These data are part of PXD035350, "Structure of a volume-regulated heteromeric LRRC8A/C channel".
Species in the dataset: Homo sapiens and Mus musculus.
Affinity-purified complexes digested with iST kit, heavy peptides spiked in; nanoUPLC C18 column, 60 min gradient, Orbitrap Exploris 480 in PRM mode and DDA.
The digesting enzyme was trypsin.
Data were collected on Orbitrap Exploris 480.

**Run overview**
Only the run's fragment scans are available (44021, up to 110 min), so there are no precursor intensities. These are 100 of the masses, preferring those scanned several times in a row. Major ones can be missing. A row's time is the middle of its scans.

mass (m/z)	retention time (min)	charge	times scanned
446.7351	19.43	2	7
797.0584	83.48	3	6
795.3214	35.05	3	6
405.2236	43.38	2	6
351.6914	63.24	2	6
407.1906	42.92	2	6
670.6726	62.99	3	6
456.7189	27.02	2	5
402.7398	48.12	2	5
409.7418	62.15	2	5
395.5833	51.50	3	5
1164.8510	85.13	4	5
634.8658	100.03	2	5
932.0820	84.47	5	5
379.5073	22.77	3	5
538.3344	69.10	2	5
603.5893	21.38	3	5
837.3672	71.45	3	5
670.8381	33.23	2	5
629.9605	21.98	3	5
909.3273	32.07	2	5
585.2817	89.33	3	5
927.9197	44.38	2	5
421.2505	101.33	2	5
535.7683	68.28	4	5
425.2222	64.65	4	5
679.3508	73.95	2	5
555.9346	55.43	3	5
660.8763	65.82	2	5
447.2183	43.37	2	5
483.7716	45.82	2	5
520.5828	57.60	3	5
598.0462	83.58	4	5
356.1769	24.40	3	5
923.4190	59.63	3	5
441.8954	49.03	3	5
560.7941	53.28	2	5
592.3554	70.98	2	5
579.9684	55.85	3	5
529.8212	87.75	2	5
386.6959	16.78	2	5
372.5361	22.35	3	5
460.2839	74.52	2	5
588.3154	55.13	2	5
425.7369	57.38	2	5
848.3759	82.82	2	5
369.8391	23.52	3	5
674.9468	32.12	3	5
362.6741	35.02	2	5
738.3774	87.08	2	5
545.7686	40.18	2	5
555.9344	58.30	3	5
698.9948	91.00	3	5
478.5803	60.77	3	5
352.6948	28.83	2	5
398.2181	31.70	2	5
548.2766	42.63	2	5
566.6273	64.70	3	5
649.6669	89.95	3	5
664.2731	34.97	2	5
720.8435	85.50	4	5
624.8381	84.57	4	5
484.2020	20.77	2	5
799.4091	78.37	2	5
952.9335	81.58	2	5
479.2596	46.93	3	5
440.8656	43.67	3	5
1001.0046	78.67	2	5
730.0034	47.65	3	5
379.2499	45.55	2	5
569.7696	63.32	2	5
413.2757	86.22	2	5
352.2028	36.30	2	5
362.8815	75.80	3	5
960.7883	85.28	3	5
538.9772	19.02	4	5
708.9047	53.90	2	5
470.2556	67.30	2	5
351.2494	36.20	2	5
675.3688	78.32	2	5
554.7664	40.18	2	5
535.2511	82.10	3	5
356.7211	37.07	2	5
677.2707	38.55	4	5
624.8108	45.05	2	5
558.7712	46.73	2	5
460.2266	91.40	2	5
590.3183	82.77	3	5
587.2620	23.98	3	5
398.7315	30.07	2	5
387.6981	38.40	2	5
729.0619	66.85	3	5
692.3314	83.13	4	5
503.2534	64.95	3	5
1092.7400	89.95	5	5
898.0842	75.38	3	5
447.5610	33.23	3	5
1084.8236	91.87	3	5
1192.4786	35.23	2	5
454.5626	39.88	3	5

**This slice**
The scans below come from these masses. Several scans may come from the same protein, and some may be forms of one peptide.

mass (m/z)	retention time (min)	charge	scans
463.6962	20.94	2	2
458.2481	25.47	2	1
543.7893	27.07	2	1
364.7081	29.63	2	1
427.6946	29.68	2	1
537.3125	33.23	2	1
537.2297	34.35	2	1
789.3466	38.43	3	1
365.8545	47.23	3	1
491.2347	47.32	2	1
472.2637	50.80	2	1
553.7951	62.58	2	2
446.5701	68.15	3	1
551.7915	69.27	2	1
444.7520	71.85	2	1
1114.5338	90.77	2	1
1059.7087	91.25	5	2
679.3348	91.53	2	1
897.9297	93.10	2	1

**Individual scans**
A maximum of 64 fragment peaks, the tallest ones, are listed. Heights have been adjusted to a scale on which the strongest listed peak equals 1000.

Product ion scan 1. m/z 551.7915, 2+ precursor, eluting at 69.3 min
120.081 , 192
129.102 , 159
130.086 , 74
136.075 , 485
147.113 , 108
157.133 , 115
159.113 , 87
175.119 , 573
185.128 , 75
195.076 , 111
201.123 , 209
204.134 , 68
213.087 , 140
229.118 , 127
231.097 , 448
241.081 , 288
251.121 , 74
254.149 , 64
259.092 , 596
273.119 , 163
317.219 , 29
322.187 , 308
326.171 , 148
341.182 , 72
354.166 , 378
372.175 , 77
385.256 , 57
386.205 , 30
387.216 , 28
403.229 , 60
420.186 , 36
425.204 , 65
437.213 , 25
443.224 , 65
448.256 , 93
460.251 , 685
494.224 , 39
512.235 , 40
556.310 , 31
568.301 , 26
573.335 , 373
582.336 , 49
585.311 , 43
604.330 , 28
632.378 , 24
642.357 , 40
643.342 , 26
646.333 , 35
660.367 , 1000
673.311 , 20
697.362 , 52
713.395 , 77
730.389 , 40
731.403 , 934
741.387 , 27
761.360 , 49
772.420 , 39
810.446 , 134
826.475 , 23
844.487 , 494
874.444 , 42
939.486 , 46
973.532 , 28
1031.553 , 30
Ions assigned:
- y1, 175.12
- y3, 403.23
- y4, 460.25
- y5, 573.34
- y6, 660.37
- y7, 731.40
- y8, 844.49
- y9, 973.53
- b2, 259.09
- b3, 372.18
- y2-NH3, 273.12
- y3-NH3, 386.21
- y4-NH3, 443.22
- y5-NH3, 556.31
- y6-H2O, 642.36
- y7-H2O, 713.40
- y8-H2O, 826.48
- b2-H2O, 241.08
- b3-H2O, 354.17
- b4-H2O, 425.20
- b5-H2O, 512.24
- a2, 231.10
- internal-LA-CO, 157.13
- internal-LA, 185.13
- internal-SL, 201.12
- internal-LD, 229.12
Call: EELASLGLDR (0.99)
Source protein: Splicing factor 3A subunit 3 (SF3A3, Q12874)

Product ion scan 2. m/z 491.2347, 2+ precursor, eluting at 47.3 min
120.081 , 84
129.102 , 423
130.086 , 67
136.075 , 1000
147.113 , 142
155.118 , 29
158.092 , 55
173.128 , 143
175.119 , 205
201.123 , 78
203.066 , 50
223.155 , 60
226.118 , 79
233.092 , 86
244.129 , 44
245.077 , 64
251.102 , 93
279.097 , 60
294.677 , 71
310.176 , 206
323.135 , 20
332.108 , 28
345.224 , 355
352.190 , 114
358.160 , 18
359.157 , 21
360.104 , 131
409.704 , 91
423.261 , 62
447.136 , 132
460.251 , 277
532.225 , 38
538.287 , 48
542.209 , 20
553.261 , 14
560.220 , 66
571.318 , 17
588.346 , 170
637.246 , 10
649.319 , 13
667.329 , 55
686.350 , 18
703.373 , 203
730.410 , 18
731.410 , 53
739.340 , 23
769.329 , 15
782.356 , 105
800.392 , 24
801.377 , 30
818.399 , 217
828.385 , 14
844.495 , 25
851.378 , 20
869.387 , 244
Ions assigned:
- y1, 175.12
- y3, 345.22
- y4, 460.25
- y5, 588.35
- y5 2+, 294.68
- y6, 703.37
- y6 2+, 352.19
- y7, 818.40
- y7 2+, 409.70
- b2, 279.10
- b5, 637.25
- y1-NH3, 158.09
- y5-NH3, 571.32
- y6-NH3, 686.35
- y7-H2O, 800.39
- y7-NH3, 801.38
- a2, 251.10
- internal-DK, 244.13
- internal-DDK, 359.16
- immonium Y, 136.08
Call: YDDKDGLR (0.99)
Source protein: Splicing factor 3A subunit 3 (SF3A3, Q12874)

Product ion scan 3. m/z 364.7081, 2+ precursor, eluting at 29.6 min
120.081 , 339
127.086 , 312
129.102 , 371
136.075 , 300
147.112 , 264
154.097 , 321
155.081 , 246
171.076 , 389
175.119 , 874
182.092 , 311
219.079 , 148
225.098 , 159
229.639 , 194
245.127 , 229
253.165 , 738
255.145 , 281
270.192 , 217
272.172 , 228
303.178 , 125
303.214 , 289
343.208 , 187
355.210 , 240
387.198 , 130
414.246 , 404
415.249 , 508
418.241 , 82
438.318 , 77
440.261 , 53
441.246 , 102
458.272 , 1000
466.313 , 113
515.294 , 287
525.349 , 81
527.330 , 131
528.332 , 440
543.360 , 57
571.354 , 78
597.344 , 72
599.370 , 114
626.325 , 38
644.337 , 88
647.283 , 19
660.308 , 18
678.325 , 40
Ions assigned: none
Call: unidentified

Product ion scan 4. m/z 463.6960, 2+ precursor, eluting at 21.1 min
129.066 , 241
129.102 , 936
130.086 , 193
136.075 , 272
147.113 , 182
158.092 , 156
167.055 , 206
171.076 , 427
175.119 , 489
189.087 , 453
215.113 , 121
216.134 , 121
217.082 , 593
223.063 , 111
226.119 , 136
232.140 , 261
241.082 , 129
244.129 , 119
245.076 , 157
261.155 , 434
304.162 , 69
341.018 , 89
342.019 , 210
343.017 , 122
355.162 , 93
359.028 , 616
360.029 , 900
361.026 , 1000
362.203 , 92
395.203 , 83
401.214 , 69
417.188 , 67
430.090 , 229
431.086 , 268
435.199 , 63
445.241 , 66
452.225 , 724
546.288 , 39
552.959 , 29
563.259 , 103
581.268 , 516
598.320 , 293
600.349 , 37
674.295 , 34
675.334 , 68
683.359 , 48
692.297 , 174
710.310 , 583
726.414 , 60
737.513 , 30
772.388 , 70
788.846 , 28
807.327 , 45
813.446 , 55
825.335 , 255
Ions assigned:
- y1, 175.12
- y2, 232.14
- y3, 395.20
- y4, 452.23
- y5, 581.27
- y6, 710.31
- y7, 825.34
- b2, 217.08
- y1-NH3, 158.09
- y2-NH3, 215.11
- y4-NH3, 435.20
- y5-H2O, 563.26
- y6-H2O, 692.30
- y7-H2O, 807.33
- a2, 189.09
- immonium Y, 136.08
Call: TDEEGYGR (0.99)
Source protein: Splicing factor 3A subunit 3 (SF3A3, Q12874)

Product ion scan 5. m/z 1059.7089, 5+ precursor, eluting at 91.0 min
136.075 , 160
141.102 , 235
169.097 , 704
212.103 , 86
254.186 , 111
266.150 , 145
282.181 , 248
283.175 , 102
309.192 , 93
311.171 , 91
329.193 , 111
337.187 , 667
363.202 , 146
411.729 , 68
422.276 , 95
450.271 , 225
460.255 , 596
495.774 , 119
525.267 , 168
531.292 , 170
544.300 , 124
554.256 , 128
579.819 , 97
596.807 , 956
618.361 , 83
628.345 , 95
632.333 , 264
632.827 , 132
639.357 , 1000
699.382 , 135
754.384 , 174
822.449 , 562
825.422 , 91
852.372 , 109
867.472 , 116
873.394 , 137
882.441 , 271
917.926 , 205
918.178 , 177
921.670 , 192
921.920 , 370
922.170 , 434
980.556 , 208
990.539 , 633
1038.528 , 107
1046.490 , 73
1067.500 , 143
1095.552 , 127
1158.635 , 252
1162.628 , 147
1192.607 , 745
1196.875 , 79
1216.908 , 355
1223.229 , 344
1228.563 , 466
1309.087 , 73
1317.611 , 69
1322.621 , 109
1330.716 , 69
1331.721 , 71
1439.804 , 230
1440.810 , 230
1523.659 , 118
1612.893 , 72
Ions assigned: none
Call: not identified

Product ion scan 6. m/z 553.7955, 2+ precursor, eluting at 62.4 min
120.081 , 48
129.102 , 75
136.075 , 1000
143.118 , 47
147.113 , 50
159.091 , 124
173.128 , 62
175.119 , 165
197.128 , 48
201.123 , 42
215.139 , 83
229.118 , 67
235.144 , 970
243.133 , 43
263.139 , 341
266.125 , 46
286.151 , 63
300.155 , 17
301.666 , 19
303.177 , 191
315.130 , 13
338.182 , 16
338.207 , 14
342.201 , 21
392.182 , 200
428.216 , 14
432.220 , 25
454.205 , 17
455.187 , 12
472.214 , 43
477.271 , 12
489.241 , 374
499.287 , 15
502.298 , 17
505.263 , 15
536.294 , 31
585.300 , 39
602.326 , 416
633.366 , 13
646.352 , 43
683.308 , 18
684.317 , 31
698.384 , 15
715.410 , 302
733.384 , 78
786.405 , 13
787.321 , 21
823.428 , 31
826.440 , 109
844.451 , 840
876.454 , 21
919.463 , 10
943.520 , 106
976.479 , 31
Ions assigned:
- y1, 175.12
- y2, 303.18
- y3, 432.22
- y4, 489.24
- y5, 602.33
- y5 2+, 301.67
- y6, 715.41
- y7, 844.45
- y8, 943.52
- b2, 263.14
- b3, 392.18
- b4, 505.26
- y2-NH3, 286.15
- y4-NH3, 472.21
- y5-NH3, 585.30
- y6-NH3, 698.38
- y7-H2O, 826.44
- b7-H2O, 786.41
- a2, 235.14
- a4, 477.27
- internal-VE-CO, 201.12
- internal-EI-CO, 215.14
- internal-VE, 229.12
- internal-EI, 243.13
- internal-LGE, 300.16
- internal-GEQ, 315.13
- internal-VEI, 342.20
- internal-LGEQ, 428.22
- immonium Y, 136.08
Call: YVEILGEQR (0.99)
Source protein: Splicing factor 3A subunit 3 (SF3A3, Q12874)

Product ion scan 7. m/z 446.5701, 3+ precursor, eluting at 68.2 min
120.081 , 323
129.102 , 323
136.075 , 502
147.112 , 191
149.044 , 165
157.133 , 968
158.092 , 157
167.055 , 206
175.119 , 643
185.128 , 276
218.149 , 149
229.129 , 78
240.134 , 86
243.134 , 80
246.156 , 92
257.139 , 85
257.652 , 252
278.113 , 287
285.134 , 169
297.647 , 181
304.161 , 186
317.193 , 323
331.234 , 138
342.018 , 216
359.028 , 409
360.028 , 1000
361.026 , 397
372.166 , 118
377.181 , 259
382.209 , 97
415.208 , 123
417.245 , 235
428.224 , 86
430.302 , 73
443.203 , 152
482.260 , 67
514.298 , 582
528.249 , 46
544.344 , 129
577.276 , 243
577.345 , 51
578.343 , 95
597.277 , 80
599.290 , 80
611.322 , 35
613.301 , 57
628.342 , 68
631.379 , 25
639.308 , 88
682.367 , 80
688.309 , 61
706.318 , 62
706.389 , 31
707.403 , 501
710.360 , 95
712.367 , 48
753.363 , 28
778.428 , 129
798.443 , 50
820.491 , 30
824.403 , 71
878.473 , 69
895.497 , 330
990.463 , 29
Ions assigned:
- y1, 175.12
- y2, 304.16
- y3, 417.25
- y4, 514.30
- y4 2+, 257.65
- y5, 628.34
- y7, 798.44
- y8, 895.50
- b4, 443.20
- b6, 597.28
- b7, 710.36
- b8, 824.40
- y1-NH3, 158.09
- y8-NH3, 878.47
- a4, 415.21
- a7, 682.37
- internal-SFH, 372.17
- internal-PGLN, 382.21
- immonium F, 120.08
Call: ASFHPGLNPLER (0.99)
Source protein: Arginine-glutamic acid dipeptide repeats protein (RERE, Q9P2R6)

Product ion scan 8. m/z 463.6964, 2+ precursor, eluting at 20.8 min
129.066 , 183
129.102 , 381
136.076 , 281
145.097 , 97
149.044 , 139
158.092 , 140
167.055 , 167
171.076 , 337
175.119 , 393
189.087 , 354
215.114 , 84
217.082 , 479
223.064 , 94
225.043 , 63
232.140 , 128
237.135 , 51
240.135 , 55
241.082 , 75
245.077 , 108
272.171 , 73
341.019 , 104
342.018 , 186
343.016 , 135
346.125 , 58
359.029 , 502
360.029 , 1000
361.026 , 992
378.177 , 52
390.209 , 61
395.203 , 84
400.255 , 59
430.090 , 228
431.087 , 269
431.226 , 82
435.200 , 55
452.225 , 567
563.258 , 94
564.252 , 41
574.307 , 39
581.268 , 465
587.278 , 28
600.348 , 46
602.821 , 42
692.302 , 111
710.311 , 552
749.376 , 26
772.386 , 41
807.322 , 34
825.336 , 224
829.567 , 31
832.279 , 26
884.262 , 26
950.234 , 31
Same precursor as scan 4 and at about the same time. Shared peaks include that scan's b2, y1, y2, y3, y4, y5, y6 and y7.
Ions assigned:
- y1, 175.12
- y2, 232.14
- y3, 395.20
- y4, 452.23
- y5, 581.27
- y6, 710.31
- y7, 825.34
- b2, 217.08
- b3, 346.13
- y1-NH3, 158.09
- y2-NH3, 215.11
- y3-NH3, 378.18
- y4-NH3, 435.20
- y5-H2O, 563.26
- y6-H2O, 692.30
- y7-H2O, 807.32
- a2, 189.09
- internal-DE, 245.08
- immonium Y, 136.08
Call: TDEEGYGR (0.99)
Source protein: Splicing factor 3A subunit 3 (SF3A3, Q12874)

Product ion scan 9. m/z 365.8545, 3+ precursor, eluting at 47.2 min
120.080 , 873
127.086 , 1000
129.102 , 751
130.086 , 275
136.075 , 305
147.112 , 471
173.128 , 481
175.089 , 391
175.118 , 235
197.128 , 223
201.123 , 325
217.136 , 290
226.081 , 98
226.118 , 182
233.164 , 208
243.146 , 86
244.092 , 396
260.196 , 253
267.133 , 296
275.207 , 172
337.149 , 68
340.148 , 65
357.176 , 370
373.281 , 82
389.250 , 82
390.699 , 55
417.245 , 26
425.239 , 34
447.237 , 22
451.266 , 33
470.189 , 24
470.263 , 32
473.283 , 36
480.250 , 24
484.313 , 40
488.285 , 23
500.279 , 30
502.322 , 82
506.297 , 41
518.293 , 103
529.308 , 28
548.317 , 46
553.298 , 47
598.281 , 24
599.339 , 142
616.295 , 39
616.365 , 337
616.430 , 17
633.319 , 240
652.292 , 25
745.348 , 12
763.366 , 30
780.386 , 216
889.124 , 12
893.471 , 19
Ions assigned:
- y1, 147.11
- y2, 275.21
- y3, 389.25
- y4, 518.29
- y5, 633.32
- y6, 780.39
- y6 2+, 390.70
- y7, 893.47
- y7 2+, 447.24
- y1-H2O, 129.10
- y1-NH3, 130.09
- y4-H2O, 500.28
- y5-NH3, 616.30
- y6-NH3, 763.37
- a2, 175.09
- immonium F, 120.08
Call: AMLFDENKK (0.99)
Source protein: Serine/threonine-protein kinase MRCK beta (CDC42BPB, Q9Y5S2)

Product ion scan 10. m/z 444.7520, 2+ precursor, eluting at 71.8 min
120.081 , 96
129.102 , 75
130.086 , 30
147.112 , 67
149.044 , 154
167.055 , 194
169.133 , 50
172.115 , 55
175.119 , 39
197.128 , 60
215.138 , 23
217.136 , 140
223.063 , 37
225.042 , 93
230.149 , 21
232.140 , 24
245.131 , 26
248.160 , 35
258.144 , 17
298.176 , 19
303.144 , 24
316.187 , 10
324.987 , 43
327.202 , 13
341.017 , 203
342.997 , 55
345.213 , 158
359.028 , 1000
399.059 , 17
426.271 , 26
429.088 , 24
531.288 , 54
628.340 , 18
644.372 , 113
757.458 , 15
Ions assigned:
- y1, 175.12
- y4, 531.29
- y5, 644.37
- y6, 757.46
- b2, 245.13
- a2, 217.14
Call: MLLEINR (0.50); else MILGLEGR (0.15); else MLAQQAVK (0.10)
Different peptides fit this precursor.

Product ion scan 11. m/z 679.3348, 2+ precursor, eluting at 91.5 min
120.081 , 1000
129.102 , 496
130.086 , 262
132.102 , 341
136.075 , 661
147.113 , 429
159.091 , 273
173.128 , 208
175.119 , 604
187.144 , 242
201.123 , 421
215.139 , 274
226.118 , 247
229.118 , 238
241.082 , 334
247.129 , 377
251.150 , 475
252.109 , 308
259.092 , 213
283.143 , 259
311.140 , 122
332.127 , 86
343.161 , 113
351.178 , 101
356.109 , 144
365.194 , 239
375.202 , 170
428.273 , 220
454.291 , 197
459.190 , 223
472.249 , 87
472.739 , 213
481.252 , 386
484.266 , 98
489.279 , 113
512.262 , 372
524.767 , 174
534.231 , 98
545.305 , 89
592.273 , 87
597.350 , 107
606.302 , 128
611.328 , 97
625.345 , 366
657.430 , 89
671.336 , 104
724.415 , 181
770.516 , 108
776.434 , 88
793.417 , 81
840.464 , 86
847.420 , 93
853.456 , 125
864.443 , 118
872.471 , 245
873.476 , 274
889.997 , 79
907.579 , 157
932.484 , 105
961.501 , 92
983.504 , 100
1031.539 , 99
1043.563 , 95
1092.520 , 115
Ions assigned:
- y1, 132.10
- y2, 247.13
- b2, 251.15
- b3, 365.19
- b4, 512.26
- b5, 625.35
- b6, 724.42
- b7, 853.46
- y2-H2O, 229.12
- a4, 484.27
- a5, 597.35
- internal-NFL, 375.20
- immonium F, 120.08
Call: LHNFLVEEEDL (0.99)
Source protein: E3 ubiquitin-protein ligase TRIM4 (TRIM4, Q9C037)

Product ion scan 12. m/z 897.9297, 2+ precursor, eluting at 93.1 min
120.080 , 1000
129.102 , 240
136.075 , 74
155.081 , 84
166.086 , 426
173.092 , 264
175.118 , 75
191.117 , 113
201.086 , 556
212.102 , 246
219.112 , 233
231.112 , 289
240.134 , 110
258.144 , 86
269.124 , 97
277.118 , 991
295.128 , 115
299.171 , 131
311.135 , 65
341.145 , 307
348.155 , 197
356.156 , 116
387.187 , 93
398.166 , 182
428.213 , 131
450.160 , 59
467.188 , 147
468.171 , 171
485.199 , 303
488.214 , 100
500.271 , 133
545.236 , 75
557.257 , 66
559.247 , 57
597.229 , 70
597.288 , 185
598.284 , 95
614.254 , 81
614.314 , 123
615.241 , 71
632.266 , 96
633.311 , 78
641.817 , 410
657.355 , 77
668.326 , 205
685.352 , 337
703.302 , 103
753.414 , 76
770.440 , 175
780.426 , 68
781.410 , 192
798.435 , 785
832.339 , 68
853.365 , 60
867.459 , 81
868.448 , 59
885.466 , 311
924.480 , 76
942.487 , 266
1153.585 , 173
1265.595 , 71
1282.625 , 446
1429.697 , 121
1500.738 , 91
Ions assigned:
- y1, 166.09
- y2, 295.13
- y7, 853.37
- b2, 258.14
- b3, 387.19
- b4, 500.27
- b5, 614.31
- b6, 685.35
- b7, 798.44
- b8, 885.47
- b9, 942.49
- b11, 1153.59
- b12, 1282.63
- b12 2+, 641.82
- b13, 1429.70
- b14, 1500.74
- y2-H2O, 277.12
- y3-H2O, 348.16
- b2-H2O, 240.13
- b5-NH3, 597.29
- b6-NH3, 668.33
- b7-H2O, 780.43
- b7-NH3, 781.41
- b8-H2O, 867.46
- b8-NH3, 868.45
- b9-H2O, 924.48
- b12-NH3, 1265.60
- a6, 657.36
- a7, 770.44
- internal-GP, 155.08
- internal-AE-CO, 173.09
- internal-FA-CO, 191.12
- internal-AE, 201.09
- internal-PN, 212.10
- internal-FA, 219.11
- internal-GPN, 269.12
- internal-LNA, 299.17
- internal-PNE, 341.15
- internal-SGPN, 356.16
- internal-GPNE, 398.17
- internal-ELNA, 428.21
- internal-PNEF, 488.21
- internal-PNEFA, 559.25
- immonium F, 120.08
Call: KEELNAISGPNEFAEF (0.99)
Source protein: Splicing factor 3A subunit 3 (SF3A3, Q12874)

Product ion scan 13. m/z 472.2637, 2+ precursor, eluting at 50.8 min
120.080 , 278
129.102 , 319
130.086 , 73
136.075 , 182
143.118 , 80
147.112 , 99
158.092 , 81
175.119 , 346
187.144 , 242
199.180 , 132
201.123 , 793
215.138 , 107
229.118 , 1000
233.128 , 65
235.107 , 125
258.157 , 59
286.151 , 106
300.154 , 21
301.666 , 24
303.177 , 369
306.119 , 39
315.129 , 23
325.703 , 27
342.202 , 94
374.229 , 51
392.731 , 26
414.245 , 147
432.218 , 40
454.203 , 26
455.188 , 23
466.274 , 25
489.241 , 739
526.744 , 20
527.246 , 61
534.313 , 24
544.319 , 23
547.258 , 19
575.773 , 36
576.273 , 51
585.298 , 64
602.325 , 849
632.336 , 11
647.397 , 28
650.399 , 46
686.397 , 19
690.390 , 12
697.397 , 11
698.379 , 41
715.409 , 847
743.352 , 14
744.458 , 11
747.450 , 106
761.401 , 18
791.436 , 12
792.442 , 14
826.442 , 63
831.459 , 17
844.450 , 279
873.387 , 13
Against scan 6, this peptide measures about 163.06 Da lighter. The peaks in common include scan 6's y1, y2, y3, y4, y5, y5 2+, y6 and y7. Moved by the same mass: that scan's b3 to 229.12 (b2 here), b4 to 342.20 (b3 here).
Ions assigned:
- y1, 175.12
- y2, 303.18
- y3, 432.22
- y4, 489.24
- y5, 602.33
- y5 2+, 301.67
- y6, 715.41
- y7, 844.45
- b2, 229.12
- b3, 342.20
- y1-NH3, 158.09
- y2-NH3, 286.15
- y5-NH3, 585.30
- y6-H2O, 697.40
- y6-NH3, 698.38
- y7-H2O, 826.44
- a2, 201.12
- internal-LGE, 300.15
- internal-GEQ, 315.13
Call: VEILGEQR (0.99)
Source protein: Splicing factor 3A subunit 3 (SF3A3, Q12874)

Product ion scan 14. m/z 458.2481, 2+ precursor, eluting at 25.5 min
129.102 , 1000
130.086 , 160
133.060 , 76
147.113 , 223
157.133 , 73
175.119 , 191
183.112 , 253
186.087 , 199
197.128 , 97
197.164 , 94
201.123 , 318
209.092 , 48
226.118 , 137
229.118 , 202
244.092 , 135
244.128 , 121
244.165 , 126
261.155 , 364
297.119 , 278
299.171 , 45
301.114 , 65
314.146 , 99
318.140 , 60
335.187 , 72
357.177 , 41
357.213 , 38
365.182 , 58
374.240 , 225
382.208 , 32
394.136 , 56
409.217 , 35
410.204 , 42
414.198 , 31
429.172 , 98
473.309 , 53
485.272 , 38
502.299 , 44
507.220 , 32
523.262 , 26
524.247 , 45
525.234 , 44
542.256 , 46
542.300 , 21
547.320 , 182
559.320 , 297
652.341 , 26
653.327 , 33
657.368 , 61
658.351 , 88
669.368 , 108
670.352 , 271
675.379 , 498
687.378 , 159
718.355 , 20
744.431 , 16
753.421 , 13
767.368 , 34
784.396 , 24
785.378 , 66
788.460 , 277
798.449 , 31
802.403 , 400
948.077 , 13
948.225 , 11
Ions assigned:
- y1, 147.11
- y2, 261.16
- y3, 374.24
- y4, 502.30
- y5, 559.32
- y6, 687.38
- y7, 802.40
- b2, 229.12
- b3, 357.18
- b4, 414.20
- b5, 542.26
- y1-H2O, 129.10
- y1-NH3, 130.09
- y2-NH3, 244.13
- y3-NH3, 357.21
- y4-NH3, 485.27
- y6-NH3, 670.35
- y7-H2O, 784.40
- y7-NH3, 785.38
- b5-H2O, 524.25
- b5-NH3, 525.23
- a2, 201.12
- internal-GQL, 299.17
- internal-DQG, 301.11
- internal-QGQ, 314.15
- internal-DQGQ, 429.17
Call: LDQGQLNK (0.99)
Source protein: Clathrin heavy chain 1 (CLTC, Q00610) (or a close relative)

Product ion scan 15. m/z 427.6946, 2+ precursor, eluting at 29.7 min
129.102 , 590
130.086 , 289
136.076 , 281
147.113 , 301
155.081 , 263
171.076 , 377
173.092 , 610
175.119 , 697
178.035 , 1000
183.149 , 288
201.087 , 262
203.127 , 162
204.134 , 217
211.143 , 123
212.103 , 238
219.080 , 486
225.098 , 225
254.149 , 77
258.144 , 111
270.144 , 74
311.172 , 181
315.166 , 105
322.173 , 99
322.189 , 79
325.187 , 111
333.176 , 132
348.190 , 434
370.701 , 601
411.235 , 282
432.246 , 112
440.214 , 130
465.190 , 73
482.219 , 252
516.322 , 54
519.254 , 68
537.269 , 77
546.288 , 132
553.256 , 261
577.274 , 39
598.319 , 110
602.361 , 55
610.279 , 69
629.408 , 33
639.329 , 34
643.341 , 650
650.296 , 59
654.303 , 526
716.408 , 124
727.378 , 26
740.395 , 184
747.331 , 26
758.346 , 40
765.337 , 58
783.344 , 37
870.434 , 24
Ions assigned:
- y1, 175.12
- y2, 322.19
- y3, 482.22
- y4, 553.26
- y5, 654.30
- y6, 783.34
- b2, 201.09
- y3-NH3, 465.19
- y6-H2O, 765.34
- a2, 173.09
Call: AETAC[+57.0215]FR (0.99)
Source protein: Serine/threonine-protein kinase MRCK beta (CDC42BPB, Q9Y5S2) (or a close relative)

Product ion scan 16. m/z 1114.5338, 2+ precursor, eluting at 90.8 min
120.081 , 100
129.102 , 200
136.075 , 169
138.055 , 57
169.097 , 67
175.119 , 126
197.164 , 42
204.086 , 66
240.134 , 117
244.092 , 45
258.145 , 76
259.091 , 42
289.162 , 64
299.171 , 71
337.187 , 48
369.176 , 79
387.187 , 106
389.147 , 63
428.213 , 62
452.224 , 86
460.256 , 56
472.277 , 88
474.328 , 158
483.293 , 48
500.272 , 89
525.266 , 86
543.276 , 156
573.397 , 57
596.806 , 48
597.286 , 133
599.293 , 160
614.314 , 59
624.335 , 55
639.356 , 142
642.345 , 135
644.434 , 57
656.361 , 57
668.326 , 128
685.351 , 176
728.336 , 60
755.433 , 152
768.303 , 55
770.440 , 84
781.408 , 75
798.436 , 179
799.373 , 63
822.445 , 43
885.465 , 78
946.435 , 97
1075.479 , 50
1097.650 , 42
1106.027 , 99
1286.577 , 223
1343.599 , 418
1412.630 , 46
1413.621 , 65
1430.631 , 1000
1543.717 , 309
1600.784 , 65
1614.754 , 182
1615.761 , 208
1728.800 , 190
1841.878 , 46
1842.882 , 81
Relative to scan 12, the neutral mass is about 433.21 Da heavier. Recurring here: scan 12's b2, b3, b4, b5, b6, b7 and b8. Shifted by that mass: that scan's y1 to 599.29 (y4 here), y2 to 728.34 (y5 here), y7 to 1286.58 (y10 here).
Ions assigned:
- y1, 175.12
- y2, 289.16
- y3, 452.22
- y4, 599.29
- y5, 728.34
- y6, 799.37
- y7, 946.44
- y8, 1075.48
- y10, 1286.58
- y11, 1343.60
- y12, 1430.63
- y13, 1543.72
- y14, 1614.75
- y15, 1728.80
- y16, 1841.88
- b2, 258.15
- b3, 387.19
- b4, 500.27
- b5, 614.31
- b6, 685.35
- b7, 798.44
- b8, 885.47
- y12-H2O, 1412.63
- b2-H2O, 240.13
- b3-H2O, 369.18
- b5-NH3, 597.29
- b6-NH3, 668.33
- b7-NH3, 781.41
- a4, 472.28
- a7, 770.44
- p-NH3 2+, 1106.03
- internal-NE, 244.09
- internal-EE, 259.09
- internal-LNA, 299.17
- internal-ELNA, 428.21
- immonium F, 120.08
- immonium Y, 136.08
- y12-H2O isotope, 1413.62
- y14 isotope, 1615.76
- y16 isotope, 1842.88
Call: KEELNAISGPNEFAEFYNR (0.99)
Source protein: Splicing factor 3A subunit 3 (SF3A3, Q12874)

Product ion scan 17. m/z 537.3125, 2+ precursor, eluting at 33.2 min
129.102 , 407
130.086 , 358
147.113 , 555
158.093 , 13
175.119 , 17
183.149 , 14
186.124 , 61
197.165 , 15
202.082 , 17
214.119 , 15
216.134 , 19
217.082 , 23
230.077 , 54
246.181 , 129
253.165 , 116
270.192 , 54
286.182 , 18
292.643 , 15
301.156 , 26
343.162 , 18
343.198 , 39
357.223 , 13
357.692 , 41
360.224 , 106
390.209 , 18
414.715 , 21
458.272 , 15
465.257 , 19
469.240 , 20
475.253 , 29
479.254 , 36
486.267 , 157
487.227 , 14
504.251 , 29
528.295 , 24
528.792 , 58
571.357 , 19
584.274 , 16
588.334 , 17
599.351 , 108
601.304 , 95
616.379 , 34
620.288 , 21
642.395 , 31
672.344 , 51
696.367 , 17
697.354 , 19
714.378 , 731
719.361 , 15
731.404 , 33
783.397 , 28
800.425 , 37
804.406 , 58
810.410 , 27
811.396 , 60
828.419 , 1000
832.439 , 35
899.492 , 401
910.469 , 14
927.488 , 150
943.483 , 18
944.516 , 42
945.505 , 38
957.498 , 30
Ions assigned: none
Call: no reliable match
Seems to contain ions of: LRSEIDNVK [z=2] - y1 147.11, y2 246.18, b2 270.19, b3 357.22, y3 360.22, y4 475.25, b4 486.27, y5 588.33, b5 599.35, b6 714.38, y7 804.41, b7 828.42, b8 927.49

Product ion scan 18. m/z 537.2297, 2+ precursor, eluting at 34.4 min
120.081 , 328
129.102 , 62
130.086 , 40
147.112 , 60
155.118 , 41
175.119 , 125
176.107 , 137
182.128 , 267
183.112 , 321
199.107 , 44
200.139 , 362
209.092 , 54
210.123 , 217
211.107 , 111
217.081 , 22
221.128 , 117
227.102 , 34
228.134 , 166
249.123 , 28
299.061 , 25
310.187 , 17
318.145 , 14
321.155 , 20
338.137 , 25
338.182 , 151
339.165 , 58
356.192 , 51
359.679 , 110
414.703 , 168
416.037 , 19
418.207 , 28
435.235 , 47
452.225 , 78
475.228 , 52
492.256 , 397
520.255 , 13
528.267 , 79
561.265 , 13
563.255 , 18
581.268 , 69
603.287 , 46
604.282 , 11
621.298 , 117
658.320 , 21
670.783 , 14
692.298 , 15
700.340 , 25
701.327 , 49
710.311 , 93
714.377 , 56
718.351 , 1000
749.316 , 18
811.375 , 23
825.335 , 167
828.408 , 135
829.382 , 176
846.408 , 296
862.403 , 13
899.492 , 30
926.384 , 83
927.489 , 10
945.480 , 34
Relative to scan 8, the neutral mass is about 147.07 Da heavier. The peaks in common include scan 8's y1, y4, y5, y6 and y7.
Ions assigned:
- y1, 175.12
- y4, 452.23
- y5, 581.27
- y6, 710.31
- y7, 825.34
- y8, 926.38
- b2, 249.12
- y5-H2O, 563.26
- y6-H2O, 692.30
- a2, 221.13
- immonium F, 120.08
Call: FTDEEGYGR (0.95)
Source protein: Splicing factor 3A subunit 3 (SF3A3, Q12874)

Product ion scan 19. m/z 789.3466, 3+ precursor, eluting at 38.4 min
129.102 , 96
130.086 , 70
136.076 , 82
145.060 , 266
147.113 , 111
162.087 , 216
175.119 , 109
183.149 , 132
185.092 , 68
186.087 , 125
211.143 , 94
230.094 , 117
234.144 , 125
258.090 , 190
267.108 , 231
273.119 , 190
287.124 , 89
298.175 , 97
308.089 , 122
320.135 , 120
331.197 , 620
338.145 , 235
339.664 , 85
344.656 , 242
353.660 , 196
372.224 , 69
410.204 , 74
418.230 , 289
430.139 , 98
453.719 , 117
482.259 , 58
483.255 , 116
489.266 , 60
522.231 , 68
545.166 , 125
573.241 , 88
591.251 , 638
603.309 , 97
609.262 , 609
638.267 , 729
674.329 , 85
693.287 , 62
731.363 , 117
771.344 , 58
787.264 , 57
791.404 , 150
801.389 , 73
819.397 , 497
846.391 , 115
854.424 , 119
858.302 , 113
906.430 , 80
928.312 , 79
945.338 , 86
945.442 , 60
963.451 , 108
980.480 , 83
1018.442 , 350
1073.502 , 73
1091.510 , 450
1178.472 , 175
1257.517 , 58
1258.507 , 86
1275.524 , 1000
Ions assigned:
- y1, 147.11
- y2, 234.14
- y3, 331.20
- y4, 418.23
- y5, 489.27
- y6, 603.31
- y7, 731.36
- y8, 846.39
- y10, 1018.44
- y11, 1178.47
- y12, 1275.52
- y12 2+, 638.27
- b2, 267.11
- b3, 338.15
- b5, 522.23
- b6, 609.26
- b7 2+, 353.66
- b8, 819.40
- b8 2+, 410.20
- b9, 906.43
- b9 2+, 453.72
- b10, 963.45
- b11, 1091.51
- y1-H2O, 129.10
- y1-NH3, 130.09
- y12-H2O, 1257.52
- y12-NH3, 1258.51
- y13-H2O 2+, 693.29
- b3-H2O, 320.14
- b6-H2O, 591.25
- b7-H2O 2+, 344.66
- b8-H2O, 801.39
- b10-H2O, 945.44
- b11-H2O, 1073.50
- a8, 791.40
- internal-SG, 145.06
- internal-PI-CO, 183.15
- internal-PS, 185.09
- internal-GQ, 186.09
- internal-PI, 211.14
- internal-PC[+57.0215]-CO, 230.09
- internal-PC[+57.0215], 258.09
- internal-SGQ, 273.12
- internal-SPI, 298.18
- internal-PC[+57.0215]GD, 430.14
- internal-PSSPI, 482.26
- internal-PISGQ, 483.26
- internal-PC[+57.0215]GDD, 545.17
Call: HEAPSSPISGQPC[+57.0215]GDDQNASPSK (0.50); else HEAPSSPLSGQPC[+57.0215]GDDQNASPSK (0.50)
These differ only by I and L, which have the same mass.
Source protein: Nuclear receptor corepressor 1 (NCOR1, O75376)

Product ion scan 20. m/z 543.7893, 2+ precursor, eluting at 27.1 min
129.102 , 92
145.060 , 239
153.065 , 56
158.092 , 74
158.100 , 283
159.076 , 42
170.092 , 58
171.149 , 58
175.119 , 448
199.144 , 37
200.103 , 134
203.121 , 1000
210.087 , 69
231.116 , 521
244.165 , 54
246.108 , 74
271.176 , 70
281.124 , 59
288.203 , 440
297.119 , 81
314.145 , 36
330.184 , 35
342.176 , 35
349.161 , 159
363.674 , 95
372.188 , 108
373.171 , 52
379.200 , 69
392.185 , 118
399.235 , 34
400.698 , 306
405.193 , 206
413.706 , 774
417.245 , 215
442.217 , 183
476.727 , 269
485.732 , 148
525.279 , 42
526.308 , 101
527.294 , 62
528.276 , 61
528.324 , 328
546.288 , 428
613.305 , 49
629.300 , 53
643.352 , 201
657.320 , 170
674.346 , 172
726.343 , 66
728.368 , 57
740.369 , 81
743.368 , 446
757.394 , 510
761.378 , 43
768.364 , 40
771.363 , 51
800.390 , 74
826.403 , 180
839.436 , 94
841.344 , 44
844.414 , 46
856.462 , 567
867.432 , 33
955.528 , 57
Ions assigned: none
Call: unknown

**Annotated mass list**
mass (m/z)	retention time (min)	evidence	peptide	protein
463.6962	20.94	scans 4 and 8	TDEEGYGR	SF3A3
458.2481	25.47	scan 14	LDQGQLNK	CLTC (or a close relative)
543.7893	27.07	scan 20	unassigned	-
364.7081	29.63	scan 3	unassigned	-
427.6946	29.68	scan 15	AETAC[+57.0215]FR	CDC42BPB (or a close relative)
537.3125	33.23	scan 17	unassigned	-
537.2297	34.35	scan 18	FTDEEGYGR	SF3A3
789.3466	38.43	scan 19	HEAPSSPISGQPC[+57.0215]GDDQNASPSK (I or L uncertain)	NCOR1
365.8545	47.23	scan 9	AMLFDENKK	CDC42BPB
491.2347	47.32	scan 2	YDDKDGLR	SF3A3
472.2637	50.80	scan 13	VEILGEQR	SF3A3
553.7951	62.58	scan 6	YVEILGEQR	SF3A3
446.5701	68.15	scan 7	ASFHPGLNPLER	RERE
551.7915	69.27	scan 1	EELASLGLDR	SF3A3
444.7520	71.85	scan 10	MLLEINR (uncertain)	-
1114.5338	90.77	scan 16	KEELNAISGPNEFAEFYNR	SF3A3
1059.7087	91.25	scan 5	unassigned	-
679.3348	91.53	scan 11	LHNFLVEEEDL	TRIM4
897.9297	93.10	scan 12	KEELNAISGPNEFAEF	SF3A3

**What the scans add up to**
- Scans 1, 2, 4, 6, 8, 12, 13, 16 and 18: 8 peptides of Splicing factor 3A subunit 3 (SF3A3, Q12874). These scans cover residues 61-87, 130-138, 253-262 and 330-338 of its 501 residues.
- Scans 9 and 15: 2 peptides of Serine/threonine-protein kinase MRCK beta (CDC42BPB, Q9Y5S2). These scans cover residues 116-122 and 767-775 of its 1711 residues. 1 of the peptides could also come from a close relative.